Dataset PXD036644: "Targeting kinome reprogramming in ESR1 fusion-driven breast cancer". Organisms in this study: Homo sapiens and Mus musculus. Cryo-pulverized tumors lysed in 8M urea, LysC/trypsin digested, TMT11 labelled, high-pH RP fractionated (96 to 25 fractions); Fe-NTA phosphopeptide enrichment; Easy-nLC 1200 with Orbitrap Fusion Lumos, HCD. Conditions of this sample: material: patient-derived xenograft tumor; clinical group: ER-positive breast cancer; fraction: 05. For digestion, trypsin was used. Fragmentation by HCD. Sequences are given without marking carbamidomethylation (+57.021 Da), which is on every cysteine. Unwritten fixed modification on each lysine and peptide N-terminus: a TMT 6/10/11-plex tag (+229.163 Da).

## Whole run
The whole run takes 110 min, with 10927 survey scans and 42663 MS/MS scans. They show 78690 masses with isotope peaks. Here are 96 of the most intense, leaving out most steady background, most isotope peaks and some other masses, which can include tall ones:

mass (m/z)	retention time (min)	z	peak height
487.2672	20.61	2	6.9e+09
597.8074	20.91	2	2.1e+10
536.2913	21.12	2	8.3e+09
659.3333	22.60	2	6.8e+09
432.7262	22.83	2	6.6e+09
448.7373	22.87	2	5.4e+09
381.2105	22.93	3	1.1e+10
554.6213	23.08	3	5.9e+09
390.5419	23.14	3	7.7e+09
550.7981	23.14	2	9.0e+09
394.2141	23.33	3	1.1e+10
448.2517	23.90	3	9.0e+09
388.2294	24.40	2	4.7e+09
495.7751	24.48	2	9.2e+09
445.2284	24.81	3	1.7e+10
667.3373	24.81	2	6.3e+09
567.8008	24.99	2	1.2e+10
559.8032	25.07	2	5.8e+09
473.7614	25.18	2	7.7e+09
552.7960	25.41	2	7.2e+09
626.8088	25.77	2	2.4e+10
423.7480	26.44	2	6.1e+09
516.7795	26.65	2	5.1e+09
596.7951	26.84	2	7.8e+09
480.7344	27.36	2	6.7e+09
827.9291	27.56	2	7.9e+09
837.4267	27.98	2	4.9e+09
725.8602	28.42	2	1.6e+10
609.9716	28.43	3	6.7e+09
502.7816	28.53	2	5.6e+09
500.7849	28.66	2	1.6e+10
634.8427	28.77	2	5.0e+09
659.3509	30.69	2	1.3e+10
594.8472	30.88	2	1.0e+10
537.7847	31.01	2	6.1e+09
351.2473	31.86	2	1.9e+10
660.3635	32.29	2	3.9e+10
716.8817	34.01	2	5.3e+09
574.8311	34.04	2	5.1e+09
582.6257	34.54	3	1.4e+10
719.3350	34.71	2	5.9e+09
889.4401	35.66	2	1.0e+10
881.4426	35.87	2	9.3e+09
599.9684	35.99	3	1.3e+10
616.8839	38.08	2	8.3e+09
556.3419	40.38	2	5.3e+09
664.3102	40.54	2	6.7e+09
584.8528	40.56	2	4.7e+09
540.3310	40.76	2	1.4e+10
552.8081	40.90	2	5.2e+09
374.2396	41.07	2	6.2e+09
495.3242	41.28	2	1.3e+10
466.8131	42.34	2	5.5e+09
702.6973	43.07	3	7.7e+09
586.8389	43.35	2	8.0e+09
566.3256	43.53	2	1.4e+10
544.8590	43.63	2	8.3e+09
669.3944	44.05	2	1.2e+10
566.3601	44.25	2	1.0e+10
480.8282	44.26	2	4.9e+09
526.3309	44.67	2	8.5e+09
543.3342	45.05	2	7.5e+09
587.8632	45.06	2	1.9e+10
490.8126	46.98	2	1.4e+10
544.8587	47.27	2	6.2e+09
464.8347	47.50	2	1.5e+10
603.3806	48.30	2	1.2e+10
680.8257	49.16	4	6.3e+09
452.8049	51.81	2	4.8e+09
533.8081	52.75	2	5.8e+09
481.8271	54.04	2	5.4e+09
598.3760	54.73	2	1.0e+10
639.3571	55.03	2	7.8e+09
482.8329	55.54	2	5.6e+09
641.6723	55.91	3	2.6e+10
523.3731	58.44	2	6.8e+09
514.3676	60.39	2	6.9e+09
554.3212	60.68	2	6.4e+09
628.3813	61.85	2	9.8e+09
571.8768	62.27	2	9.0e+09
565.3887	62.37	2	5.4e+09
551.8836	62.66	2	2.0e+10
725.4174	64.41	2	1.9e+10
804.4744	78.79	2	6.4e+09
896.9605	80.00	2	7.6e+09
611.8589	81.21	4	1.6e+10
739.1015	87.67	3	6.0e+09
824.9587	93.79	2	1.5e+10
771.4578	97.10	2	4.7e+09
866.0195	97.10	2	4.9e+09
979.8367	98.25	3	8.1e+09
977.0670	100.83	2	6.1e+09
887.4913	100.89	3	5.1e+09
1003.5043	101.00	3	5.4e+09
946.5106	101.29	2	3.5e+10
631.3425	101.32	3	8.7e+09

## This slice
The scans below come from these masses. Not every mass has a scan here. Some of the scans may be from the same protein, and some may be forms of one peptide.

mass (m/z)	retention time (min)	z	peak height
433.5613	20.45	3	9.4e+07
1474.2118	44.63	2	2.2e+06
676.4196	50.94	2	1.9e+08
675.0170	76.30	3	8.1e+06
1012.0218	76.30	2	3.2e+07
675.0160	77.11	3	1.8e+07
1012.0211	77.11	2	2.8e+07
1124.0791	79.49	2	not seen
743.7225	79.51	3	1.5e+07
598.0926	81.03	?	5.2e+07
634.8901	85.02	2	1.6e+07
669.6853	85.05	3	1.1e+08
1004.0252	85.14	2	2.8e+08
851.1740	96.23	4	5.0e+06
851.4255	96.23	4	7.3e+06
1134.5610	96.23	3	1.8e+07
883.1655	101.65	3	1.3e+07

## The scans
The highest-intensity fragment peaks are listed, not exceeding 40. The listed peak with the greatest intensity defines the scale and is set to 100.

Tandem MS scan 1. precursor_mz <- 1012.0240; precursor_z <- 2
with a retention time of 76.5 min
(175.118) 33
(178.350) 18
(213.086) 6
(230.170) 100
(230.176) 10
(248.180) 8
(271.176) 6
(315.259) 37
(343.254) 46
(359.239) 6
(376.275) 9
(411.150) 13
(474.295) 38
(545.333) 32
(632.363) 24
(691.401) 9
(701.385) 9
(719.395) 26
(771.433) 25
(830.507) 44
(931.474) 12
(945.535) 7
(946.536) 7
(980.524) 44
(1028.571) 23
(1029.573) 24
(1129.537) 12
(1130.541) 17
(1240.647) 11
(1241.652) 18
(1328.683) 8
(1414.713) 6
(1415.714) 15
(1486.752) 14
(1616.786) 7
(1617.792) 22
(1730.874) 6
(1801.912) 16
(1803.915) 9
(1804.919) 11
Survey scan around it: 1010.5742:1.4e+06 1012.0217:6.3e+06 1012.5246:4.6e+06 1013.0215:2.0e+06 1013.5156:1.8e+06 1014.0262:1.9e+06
Best candidate: IMASSPDM[+15.9949]DLATVSALR, probability 0.99
Ion assignments: {"230.170": "tag ion", "343.254": "b1", "830.507": "y8", "474.295": "b2", "315.259": "a1", "175.118": "y1", "545.333": "b3", "719.395": "b5", "632.363": "b4", "1029.573": "y10-CH4SO iso1", "1028.571": "y10-CH4SO", "1130.541": "b9-CH4SO iso1", "1129.537": "b9-CH4SO", "931.474": "b7", "1240.647": "y12-CH4SO", "691.401": "a5", "701.385": "b5-H2O", "1616.786": "y16-CH4SO", "946.536": "y9 iso1", "945.535": "y9", "1414.713": "y14-CH4SO", "271.176": "y2-NH3", "213.086": "internal PD", "359.239": "y3"}

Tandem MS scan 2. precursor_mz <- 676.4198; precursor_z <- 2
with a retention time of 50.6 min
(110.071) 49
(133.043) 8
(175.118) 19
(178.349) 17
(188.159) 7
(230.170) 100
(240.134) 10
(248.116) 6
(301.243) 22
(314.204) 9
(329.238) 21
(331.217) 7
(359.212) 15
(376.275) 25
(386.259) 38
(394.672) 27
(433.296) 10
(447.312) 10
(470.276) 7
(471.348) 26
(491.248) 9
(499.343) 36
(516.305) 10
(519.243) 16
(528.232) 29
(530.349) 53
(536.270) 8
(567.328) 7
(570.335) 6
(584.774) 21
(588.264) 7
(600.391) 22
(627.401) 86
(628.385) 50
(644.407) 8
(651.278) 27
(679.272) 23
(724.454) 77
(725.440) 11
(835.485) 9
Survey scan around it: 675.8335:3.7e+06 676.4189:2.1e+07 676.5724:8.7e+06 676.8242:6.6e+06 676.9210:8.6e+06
Best candidate: VGLEPPPGK, probability 0.99
Ion assignments: {"230.170": "tag ion", "627.401": "y4", "724.454": "y5", "530.349": "y3", "628.385": "b4", "386.259": "b2", "499.343": "b3", "471.348": "a3", "376.275": "y1", "600.391": "a4", "301.243": "a1", "329.238": "b1", "725.440": "b5", "433.296": "y2", "314.204": "y4²⁺", "835.485": "y6-H2O"}

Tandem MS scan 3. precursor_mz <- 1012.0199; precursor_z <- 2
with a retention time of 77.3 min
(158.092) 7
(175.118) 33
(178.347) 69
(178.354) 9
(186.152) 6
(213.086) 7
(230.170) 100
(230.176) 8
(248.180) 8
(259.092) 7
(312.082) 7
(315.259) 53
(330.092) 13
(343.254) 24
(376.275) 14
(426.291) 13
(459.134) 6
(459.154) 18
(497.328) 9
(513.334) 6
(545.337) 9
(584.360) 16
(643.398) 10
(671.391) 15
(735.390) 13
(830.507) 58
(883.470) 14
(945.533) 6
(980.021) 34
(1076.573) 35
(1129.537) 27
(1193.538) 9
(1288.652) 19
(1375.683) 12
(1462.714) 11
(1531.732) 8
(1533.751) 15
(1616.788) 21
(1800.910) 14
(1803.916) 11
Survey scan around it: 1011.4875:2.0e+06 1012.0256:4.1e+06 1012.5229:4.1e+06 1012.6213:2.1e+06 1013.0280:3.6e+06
Same precursor as scan 1. A modification may sit on another residue here, which would move the fragments between the two sites. Recurring here: that scan's b1, y1, y8 and y9.
Best candidate: IM[+15.9949]ASSPDMDLATVSALR, probability 0.99
Ion assignments: {"230.170": "tag ion", "830.507": "y8", "315.259": "a1", "1076.573": "y10", "980.021": "prec-CH4SO²⁺", "175.118": "y1", "1129.537": "b9-CH4SO", "343.254": "b1", "1616.788": "y16-CH4SO", "1288.652": "y12", "459.154": "internal PDMD", "584.360": "b4-CH4SO", "1533.751": "y15", "671.391": "b5-CH4SO", "883.470": "b7-CH4SO", "426.291": "b2-CH4SO", "735.390": "b5", "1375.683": "y13", "1462.714": "y14", "545.337": "y5", "497.328": "b3-CH4SO", "1193.538": "b9", "158.092": "y1-NH3", "945.533": "y9"}

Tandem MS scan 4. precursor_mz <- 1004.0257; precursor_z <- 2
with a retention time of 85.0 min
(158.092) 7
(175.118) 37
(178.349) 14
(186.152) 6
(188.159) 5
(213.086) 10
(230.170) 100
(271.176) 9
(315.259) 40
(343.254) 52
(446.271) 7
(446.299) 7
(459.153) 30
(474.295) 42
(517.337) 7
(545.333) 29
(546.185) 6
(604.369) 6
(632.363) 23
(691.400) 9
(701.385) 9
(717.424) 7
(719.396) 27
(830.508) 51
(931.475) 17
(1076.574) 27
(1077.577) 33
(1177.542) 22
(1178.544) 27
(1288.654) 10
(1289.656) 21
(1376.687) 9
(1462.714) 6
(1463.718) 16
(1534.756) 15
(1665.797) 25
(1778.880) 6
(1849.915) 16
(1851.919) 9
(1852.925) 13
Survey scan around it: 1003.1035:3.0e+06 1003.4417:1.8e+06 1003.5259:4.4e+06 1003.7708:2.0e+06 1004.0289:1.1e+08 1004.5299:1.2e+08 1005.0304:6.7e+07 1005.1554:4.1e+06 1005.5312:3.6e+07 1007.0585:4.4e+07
Relative to scan 3, this peptide measures about 15.99 Da lighter. Shared peaks include that scan's b1, y1, y8, y10 and y12. Shifted by that mass: scan 3's b5 to 719.396, b9 to 1177.542.
Best candidate: IMASSPDMDLATVSALR, probability 0.99
Ion assignments: {"230.170": "tag ion", "343.254": "b1", "830.508": "y8", "474.295": "b2", "315.259": "a1", "175.118": "y1", "1077.577": "y10 iso1", "459.153": "internal PDMD", "545.333": "b3", "1076.574": "y10", "1178.544": "b9 iso1", "719.396": "b5", "632.363": "b4", "1177.542": "b9", "931.475": "b7", "213.086": "internal PD", "1288.654": "y12", "701.385": "b5-H2O", "271.176": "y2-NH3", "691.400": "a5", "446.271": "y4", "717.424": "y7", "158.092": "y1-NH3", "517.337": "a3", "446.299": "a2", "1462.714": "b12", "604.369": "a4"}

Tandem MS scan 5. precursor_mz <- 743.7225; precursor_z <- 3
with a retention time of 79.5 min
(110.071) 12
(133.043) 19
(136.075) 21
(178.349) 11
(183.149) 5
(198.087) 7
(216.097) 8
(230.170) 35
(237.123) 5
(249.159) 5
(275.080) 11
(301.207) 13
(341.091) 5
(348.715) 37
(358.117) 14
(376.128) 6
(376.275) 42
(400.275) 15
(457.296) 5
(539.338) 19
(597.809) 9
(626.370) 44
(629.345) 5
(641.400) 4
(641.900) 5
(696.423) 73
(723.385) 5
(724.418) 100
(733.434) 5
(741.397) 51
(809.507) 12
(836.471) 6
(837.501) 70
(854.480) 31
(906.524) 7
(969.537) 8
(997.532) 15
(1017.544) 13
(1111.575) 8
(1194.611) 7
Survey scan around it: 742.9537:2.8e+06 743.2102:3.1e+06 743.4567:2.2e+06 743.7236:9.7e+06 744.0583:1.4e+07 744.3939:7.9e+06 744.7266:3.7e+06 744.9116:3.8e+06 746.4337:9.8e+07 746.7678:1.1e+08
Best candidate: AVGD[-18.0106]GILCNTYIDSYK, probability 0.55
Ion assignments: {"724.418": "b6", "696.423": "a6", "837.501": "b7", "741.397": "y4", "626.370": "y3", "376.275": "y1", "230.170": "tag ion", "854.480": "y5", "136.075": "imm(Y)", "133.043": "imm(C(cam))", "539.338": "y2", "997.532": "b8", "400.275": "b2", "358.117": "internal CNT-H2O", "301.207": "b1", "1017.544": "y6", "809.507": "a7", "275.080": "internal CN", "969.537": "a8", "216.097": "internal NT", "1111.575": "b9", "1194.611": "b10-H2O", "198.087": "internal NT-H2O", "376.128": "internal CNT", "836.471": "y5-H2O", "723.385": "y4-H2O", "457.296": "b3"}

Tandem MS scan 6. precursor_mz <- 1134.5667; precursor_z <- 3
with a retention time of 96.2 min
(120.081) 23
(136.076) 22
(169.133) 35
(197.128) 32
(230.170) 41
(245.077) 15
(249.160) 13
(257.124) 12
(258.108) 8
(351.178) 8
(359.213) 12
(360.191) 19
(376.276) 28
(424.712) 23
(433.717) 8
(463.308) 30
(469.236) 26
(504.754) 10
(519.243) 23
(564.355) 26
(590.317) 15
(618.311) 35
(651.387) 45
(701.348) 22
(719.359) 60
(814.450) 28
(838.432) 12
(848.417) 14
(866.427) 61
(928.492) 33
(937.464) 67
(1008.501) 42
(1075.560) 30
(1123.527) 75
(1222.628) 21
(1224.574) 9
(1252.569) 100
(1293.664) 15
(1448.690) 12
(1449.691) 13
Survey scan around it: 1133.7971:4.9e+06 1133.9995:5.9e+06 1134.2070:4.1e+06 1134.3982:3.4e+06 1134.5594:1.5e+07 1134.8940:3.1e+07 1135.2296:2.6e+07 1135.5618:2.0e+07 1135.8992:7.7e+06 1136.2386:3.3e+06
Best candidate: ECVTFAADEPVYIAGQQAFFNYSTSK, probability 0.99
Ion assignments: {"1252.569": "b9", "1123.527": "b8", "937.464": "b6", "866.427": "b5", "719.359": "b4", "651.387": "y4", "1008.501": "b7", "230.170": "tag ion", "618.311": "b3", "169.133": "internal PV-CO", "928.492": "y6", "197.128": "internal PV", "463.308": "y2", "1075.560": "y7", "376.276": "y1", "814.450": "y5", "564.355": "y3", "120.081": "imm(F)", "519.243": "b2", "136.076": "imm(Y)", "701.348": "b4-H2O", "1222.628": "y8", "360.191": "internal PVY", "1293.664": "y9", "590.317": "a3", "245.077": "internal DE", "848.417": "b5-H2O", "1449.691": "b11 iso1", "257.124": "internal QQ", "838.432": "a5", "1448.690": "b11", "359.213": "b1", "1224.574": "a9", "258.108": "internal AAD"}

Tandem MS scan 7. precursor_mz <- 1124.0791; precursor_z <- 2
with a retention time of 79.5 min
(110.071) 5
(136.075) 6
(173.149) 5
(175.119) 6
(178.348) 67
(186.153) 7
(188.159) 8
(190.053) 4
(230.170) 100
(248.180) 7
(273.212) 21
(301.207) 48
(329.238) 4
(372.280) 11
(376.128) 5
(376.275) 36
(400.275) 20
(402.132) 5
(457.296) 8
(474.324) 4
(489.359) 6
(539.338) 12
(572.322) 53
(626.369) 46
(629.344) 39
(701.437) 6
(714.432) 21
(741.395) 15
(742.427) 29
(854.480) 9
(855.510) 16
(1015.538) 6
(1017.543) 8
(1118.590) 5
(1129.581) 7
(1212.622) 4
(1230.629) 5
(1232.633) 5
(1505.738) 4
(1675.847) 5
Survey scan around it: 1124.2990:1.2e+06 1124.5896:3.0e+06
Best candidate: AVGDGILCNTYIDSYK, probability 0.90
Ion assignments: {"230.170": "tag ion", "572.322": "b4", "301.207": "b1", "626.369": "y3", "629.344": "b5", "376.275": "y1", "742.427": "b6", "714.432": "a6", "273.212": "a1", "400.275": "b2", "855.510": "b7", "741.395": "y4", "539.338": "y2", "372.280": "a2", "854.480": "y5", "1017.543": "y6", "457.296": "b3", "1129.581": "b9", "1015.538": "b8", "136.075": "imm(Y)", "1118.590": "y7", "1232.633": "y8", "1230.629": "b10", "376.128": "internal CNT", "1675.847": "y12", "1505.738": "y10", "1212.622": "b10-H2O"}

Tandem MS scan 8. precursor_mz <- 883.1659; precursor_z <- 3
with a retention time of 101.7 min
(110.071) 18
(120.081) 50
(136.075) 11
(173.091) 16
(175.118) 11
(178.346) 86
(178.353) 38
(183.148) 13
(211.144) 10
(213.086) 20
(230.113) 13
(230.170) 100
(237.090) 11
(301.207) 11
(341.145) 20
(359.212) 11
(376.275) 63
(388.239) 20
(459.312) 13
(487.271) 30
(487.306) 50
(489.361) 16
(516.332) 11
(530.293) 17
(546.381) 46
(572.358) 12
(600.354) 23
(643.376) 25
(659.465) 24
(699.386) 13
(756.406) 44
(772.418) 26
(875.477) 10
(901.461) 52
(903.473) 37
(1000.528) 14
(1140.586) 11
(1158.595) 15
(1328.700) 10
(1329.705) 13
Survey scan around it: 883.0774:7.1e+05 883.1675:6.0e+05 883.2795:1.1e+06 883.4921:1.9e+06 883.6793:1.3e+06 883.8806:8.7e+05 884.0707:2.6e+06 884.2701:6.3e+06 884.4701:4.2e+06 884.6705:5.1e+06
Best candidate: NWIEEVTGLGIGTNFQLGLK, probability 0.99
Ion assignments: {"230.170": "tag ion", "376.275": "y1", "901.461": "b5", "120.081": "imm(F)", "546.381": "y3", "772.418": "b4", "643.376": "b3", "659.465": "y4", "530.293": "b2", "489.361": "y2", "1158.595": "b8", "1000.528": "b6", "1329.705": "b10 iso1", "1140.586": "b8-H2O", "1328.700": "b10"}

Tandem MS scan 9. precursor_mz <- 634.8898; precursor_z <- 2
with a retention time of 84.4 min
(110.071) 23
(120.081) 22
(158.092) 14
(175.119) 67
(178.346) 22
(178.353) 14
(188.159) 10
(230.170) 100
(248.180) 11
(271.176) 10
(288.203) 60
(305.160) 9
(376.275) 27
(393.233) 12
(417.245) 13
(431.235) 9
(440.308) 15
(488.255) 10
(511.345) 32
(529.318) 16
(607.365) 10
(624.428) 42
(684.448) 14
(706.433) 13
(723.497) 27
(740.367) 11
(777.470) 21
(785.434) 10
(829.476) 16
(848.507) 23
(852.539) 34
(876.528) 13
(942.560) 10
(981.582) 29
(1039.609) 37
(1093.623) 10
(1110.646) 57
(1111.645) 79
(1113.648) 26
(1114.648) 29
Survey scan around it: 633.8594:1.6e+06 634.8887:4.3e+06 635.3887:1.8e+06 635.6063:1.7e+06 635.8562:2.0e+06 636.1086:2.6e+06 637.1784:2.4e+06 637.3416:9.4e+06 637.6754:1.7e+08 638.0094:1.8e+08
Best candidate: PLALVEEIR, probability 0.99
Ion assignments: {"230.170": "tag ion", "175.119": "y1", "288.203": "y2", "624.428": "b4", "852.539": "b6", "511.345": "b3", "981.582": "b7", "723.497": "b5", "829.476": "y7", "440.308": "b2", "158.092": "y1-NH3", "417.245": "y3", "942.560": "y8", "271.176": "y2-NH3"}

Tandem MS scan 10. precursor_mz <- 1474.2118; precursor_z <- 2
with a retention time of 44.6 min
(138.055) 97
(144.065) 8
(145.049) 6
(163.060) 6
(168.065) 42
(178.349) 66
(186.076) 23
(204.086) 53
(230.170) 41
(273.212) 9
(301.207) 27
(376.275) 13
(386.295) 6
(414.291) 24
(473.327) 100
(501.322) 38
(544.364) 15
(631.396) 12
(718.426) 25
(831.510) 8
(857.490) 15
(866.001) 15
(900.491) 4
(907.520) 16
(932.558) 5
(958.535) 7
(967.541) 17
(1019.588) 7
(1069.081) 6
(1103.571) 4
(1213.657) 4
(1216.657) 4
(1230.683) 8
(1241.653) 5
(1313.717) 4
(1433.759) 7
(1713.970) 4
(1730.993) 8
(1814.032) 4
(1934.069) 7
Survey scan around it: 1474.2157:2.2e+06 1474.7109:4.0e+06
Best candidate: ALSPN[+1216.4229]STISSAPK, probability 0.90
Ion assignments: {"473.327": "y2", "138.055": "oxonium HexNAc fragment", "204.086": "oxonium HexNAc", "168.065": "oxonium HexNAc-2H2O", "230.170": "tag ion", "501.322": "b3", "301.207": "b1", "718.426": "y5", "414.291": "b2", "186.076": "oxonium HexNAc-H2O", "967.541": "Y1²⁺", "544.364": "y3", "866.001": "Y0²⁺", "376.275": "y1", "631.396": "y4", "273.212": "a1", "1730.993": "Y0", "144.065": "oxonium HexNAc fragment", "831.510": "y6", "1230.683": "y10", "1934.069": "Y1", "1019.588": "y8", "1069.081": "Y2²⁺", "386.295": "a2", "1241.653": "b11-NH3", "932.558": "y7", "900.491": "b7", "1213.657": "y10-NH3"}

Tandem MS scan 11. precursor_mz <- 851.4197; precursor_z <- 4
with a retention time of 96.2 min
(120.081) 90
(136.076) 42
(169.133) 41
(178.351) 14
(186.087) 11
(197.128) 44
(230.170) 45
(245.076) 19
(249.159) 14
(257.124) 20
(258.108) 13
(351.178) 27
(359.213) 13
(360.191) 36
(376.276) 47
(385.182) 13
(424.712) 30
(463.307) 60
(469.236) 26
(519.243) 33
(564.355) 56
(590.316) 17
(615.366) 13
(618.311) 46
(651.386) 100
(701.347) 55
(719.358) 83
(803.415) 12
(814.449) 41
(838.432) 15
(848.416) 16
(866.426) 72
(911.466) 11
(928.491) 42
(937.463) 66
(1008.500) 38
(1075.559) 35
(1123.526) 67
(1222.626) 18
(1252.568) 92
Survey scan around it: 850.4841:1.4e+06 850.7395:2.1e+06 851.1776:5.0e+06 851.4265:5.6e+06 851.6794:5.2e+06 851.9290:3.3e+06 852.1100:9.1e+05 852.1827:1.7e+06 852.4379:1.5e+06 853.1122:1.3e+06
Best candidate: ECVTFAADEPVYIAGQQAFFNYSTSK via the M+1 peak, probability 0.45; else ECVTFAADEPVYIAGQ[+0.9840]QAFFNYSTSK, probability 0.30; else ECVTFAADEPVYIAGQQ[+0.9840]AFFNYSTSK, probability 0.25
Either deamidation, or the instrument picked a heavier isotope.
Ion assignments, taking the likeliest candidate: {"651.386": "y4", "1252.568": "b9", "120.081": "imm(F)", "719.358": "b4", "866.426": "b5", "1123.526": "b8", "937.463": "b6", "463.307": "y2", "564.355": "y3", "701.347": "b4-H2O", "376.276": "y1", "618.311": "b3", "230.170": "tag ion", "197.128": "internal PV", "928.491": "y6", "136.076": "imm(Y)", "169.133": "internal PV-CO", "814.449": "y5", "1008.500": "b7", "360.191": "internal PVY", "1075.559": "y7", "519.243": "b2", "257.124": "internal QQ", "245.076": "internal DE", "1222.626": "y8", "590.316": "a3", "848.416": "b5-H2O", "838.432": "a5", "385.182": "internal AGQQ", "258.108": "internal AAD", "359.213": "b1", "186.087": "internal GQ", "911.466": "y6-NH3"}

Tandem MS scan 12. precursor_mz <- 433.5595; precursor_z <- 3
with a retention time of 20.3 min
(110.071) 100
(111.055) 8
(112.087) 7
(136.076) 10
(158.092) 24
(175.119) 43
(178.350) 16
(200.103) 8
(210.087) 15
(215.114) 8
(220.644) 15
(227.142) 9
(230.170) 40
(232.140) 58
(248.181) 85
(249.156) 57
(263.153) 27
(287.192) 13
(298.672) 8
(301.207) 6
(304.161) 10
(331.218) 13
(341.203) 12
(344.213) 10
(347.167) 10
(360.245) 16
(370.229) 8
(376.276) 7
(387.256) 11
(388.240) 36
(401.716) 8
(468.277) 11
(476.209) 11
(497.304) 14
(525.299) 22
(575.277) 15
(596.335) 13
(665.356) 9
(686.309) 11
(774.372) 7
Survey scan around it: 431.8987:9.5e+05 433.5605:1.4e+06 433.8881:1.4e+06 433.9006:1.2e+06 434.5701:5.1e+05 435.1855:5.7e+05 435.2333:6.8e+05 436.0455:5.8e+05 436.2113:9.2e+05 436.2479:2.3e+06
Best candidate: GTHAQVEDGR, probability 0.99
Ion assignments: {"110.071": "imm(H)", "232.140": "y2", "175.119": "y1", "230.170": "tag ion", "388.240": "b2", "263.153": "b3²⁺", "158.092": "y1-NH3", "525.299": "b3", "360.245": "a2", "575.277": "y5", "497.304": "a3", "596.335": "b4", "287.192": "b1", "476.209": "y4", "686.309": "y6-NH3", "347.167": "y3", "370.229": "b2-H2O", "215.114": "y2-NH3", "200.103": "internal AQ", "298.672": "b4²⁺", "774.372": "y7", "112.087": "imm(R-NH3)"}

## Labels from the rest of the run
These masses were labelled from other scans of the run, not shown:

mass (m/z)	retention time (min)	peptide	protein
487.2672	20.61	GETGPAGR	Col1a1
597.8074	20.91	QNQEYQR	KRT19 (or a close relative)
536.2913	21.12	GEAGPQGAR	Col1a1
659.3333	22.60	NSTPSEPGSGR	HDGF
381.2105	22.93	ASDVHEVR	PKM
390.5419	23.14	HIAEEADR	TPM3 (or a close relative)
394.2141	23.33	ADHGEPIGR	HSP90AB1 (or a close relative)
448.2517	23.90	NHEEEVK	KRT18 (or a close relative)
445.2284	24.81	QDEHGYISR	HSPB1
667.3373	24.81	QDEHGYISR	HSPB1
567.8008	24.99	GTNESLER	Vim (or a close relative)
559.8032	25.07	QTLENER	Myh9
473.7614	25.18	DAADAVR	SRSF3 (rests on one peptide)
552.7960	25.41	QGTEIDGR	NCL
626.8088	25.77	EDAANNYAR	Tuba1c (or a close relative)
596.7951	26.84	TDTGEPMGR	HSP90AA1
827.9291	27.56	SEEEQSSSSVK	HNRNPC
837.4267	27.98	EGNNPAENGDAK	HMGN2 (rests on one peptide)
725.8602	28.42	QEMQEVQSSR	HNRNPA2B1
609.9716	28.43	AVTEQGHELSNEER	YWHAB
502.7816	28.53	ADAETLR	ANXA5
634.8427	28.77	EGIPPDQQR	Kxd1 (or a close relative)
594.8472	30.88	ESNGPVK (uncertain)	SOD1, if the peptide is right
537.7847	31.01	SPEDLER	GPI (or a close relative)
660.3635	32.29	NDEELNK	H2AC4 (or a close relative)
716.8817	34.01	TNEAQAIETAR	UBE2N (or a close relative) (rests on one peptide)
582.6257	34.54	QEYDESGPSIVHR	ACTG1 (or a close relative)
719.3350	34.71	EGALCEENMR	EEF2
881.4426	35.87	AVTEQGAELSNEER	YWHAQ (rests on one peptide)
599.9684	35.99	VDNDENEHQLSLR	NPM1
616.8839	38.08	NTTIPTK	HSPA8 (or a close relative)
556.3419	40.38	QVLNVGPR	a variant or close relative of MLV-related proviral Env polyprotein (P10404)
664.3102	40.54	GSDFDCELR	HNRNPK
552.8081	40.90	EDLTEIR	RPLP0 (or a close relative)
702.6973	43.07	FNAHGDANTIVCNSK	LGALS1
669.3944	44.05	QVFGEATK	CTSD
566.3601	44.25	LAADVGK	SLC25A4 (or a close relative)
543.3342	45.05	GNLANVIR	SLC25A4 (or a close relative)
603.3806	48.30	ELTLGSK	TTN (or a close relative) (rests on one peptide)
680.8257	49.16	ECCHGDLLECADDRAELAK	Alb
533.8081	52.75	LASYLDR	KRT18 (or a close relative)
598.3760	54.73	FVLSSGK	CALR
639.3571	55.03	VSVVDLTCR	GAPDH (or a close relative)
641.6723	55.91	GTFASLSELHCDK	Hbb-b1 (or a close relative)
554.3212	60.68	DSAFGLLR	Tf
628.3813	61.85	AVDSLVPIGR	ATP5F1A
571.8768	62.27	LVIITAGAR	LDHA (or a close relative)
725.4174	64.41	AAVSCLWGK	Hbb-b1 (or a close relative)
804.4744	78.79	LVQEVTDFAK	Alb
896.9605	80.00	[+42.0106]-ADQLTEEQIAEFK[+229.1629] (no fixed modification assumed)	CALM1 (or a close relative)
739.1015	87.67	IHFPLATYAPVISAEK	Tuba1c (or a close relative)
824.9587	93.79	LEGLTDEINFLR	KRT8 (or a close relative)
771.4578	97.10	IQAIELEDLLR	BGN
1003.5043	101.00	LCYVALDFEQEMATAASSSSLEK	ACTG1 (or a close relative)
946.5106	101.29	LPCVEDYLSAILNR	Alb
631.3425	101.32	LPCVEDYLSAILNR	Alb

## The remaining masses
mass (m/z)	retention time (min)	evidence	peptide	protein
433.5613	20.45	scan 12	GTHAQVEDGR	PYCR1
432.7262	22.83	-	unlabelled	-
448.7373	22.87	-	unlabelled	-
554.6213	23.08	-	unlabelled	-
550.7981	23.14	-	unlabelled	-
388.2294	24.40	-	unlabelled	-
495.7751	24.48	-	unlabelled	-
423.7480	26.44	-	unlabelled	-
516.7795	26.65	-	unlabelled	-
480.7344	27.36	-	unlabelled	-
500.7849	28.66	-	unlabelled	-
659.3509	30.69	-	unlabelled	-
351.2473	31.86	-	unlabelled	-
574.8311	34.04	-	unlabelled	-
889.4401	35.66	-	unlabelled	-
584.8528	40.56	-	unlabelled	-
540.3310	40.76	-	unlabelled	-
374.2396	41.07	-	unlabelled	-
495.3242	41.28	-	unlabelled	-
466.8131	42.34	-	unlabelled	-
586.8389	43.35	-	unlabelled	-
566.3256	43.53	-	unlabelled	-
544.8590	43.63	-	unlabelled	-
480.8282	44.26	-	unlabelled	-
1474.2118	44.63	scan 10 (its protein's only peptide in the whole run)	ALSPN[+1216.4229]STISSAPK	SUN2 (rests on one peptide)
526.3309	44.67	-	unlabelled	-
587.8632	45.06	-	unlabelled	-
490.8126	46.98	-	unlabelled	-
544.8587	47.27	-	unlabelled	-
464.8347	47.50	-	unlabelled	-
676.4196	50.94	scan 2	VGLEPPPGK	NTPCR
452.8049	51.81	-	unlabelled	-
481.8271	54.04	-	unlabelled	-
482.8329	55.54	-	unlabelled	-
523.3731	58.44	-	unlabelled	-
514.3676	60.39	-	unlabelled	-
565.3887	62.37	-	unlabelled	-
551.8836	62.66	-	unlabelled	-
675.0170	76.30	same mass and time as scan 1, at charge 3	IMASSPDM[+15.9949]DLATVSALR	PYCR1
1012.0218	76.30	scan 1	IMASSPDM[+15.9949]DLATVSALR	PYCR1
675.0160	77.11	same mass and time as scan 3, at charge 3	IM[+15.9949]ASSPDMDLATVSALR	PYCR1
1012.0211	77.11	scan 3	IM[+15.9949]ASSPDMDLATVSALR	PYCR1
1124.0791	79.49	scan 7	AVGDGILCNTYIDSYK	PDCD4
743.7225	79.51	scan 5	AVGD[-18.0106]GILCNTYIDSYK (uncertain)	PDCD4, if the peptide is right
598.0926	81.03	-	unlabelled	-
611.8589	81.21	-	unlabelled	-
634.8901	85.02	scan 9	PLALVEEIR	NTPCR
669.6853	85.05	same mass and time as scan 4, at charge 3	IMASSPDMDLATVSALR	PYCR1
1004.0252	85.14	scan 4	IMASSPDMDLATVSALR	PYCR1
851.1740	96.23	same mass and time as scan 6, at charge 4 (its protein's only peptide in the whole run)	ECVTFAADEPVYIAGQQAFFNYSTSK	HNRNPLL (rests on one peptide)
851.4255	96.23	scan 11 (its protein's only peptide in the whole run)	ECVTFAADEPVYIAGQQAFFNYSTSK via the M+1 peak (uncertain)	HNRNPLL (rests on one peptide)
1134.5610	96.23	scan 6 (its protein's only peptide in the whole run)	ECVTFAADEPVYIAGQQAFFNYSTSK	HNRNPLL (rests on one peptide)
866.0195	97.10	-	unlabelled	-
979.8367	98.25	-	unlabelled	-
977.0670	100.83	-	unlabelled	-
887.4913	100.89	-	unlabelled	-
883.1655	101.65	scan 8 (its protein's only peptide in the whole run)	NWIEEVTGLGIGTNFQLGLK	Cnn3 (rests on one peptide)

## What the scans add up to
- Scans 1, 3, 4 and 12: 2 peptides of Pyrroline-5-carboxylate reductase 1, mitochondrial (PYCR1, P32322). These scans cover residues 30-46 and 138-147 of its 319 residues.
- Scans 2 and 9: 2 peptides of Cancer-related nucleoside-triphosphatase (NTPCR, Q9BSD7). These scans cover residues 65-73 and 151-159 of its 190 residues.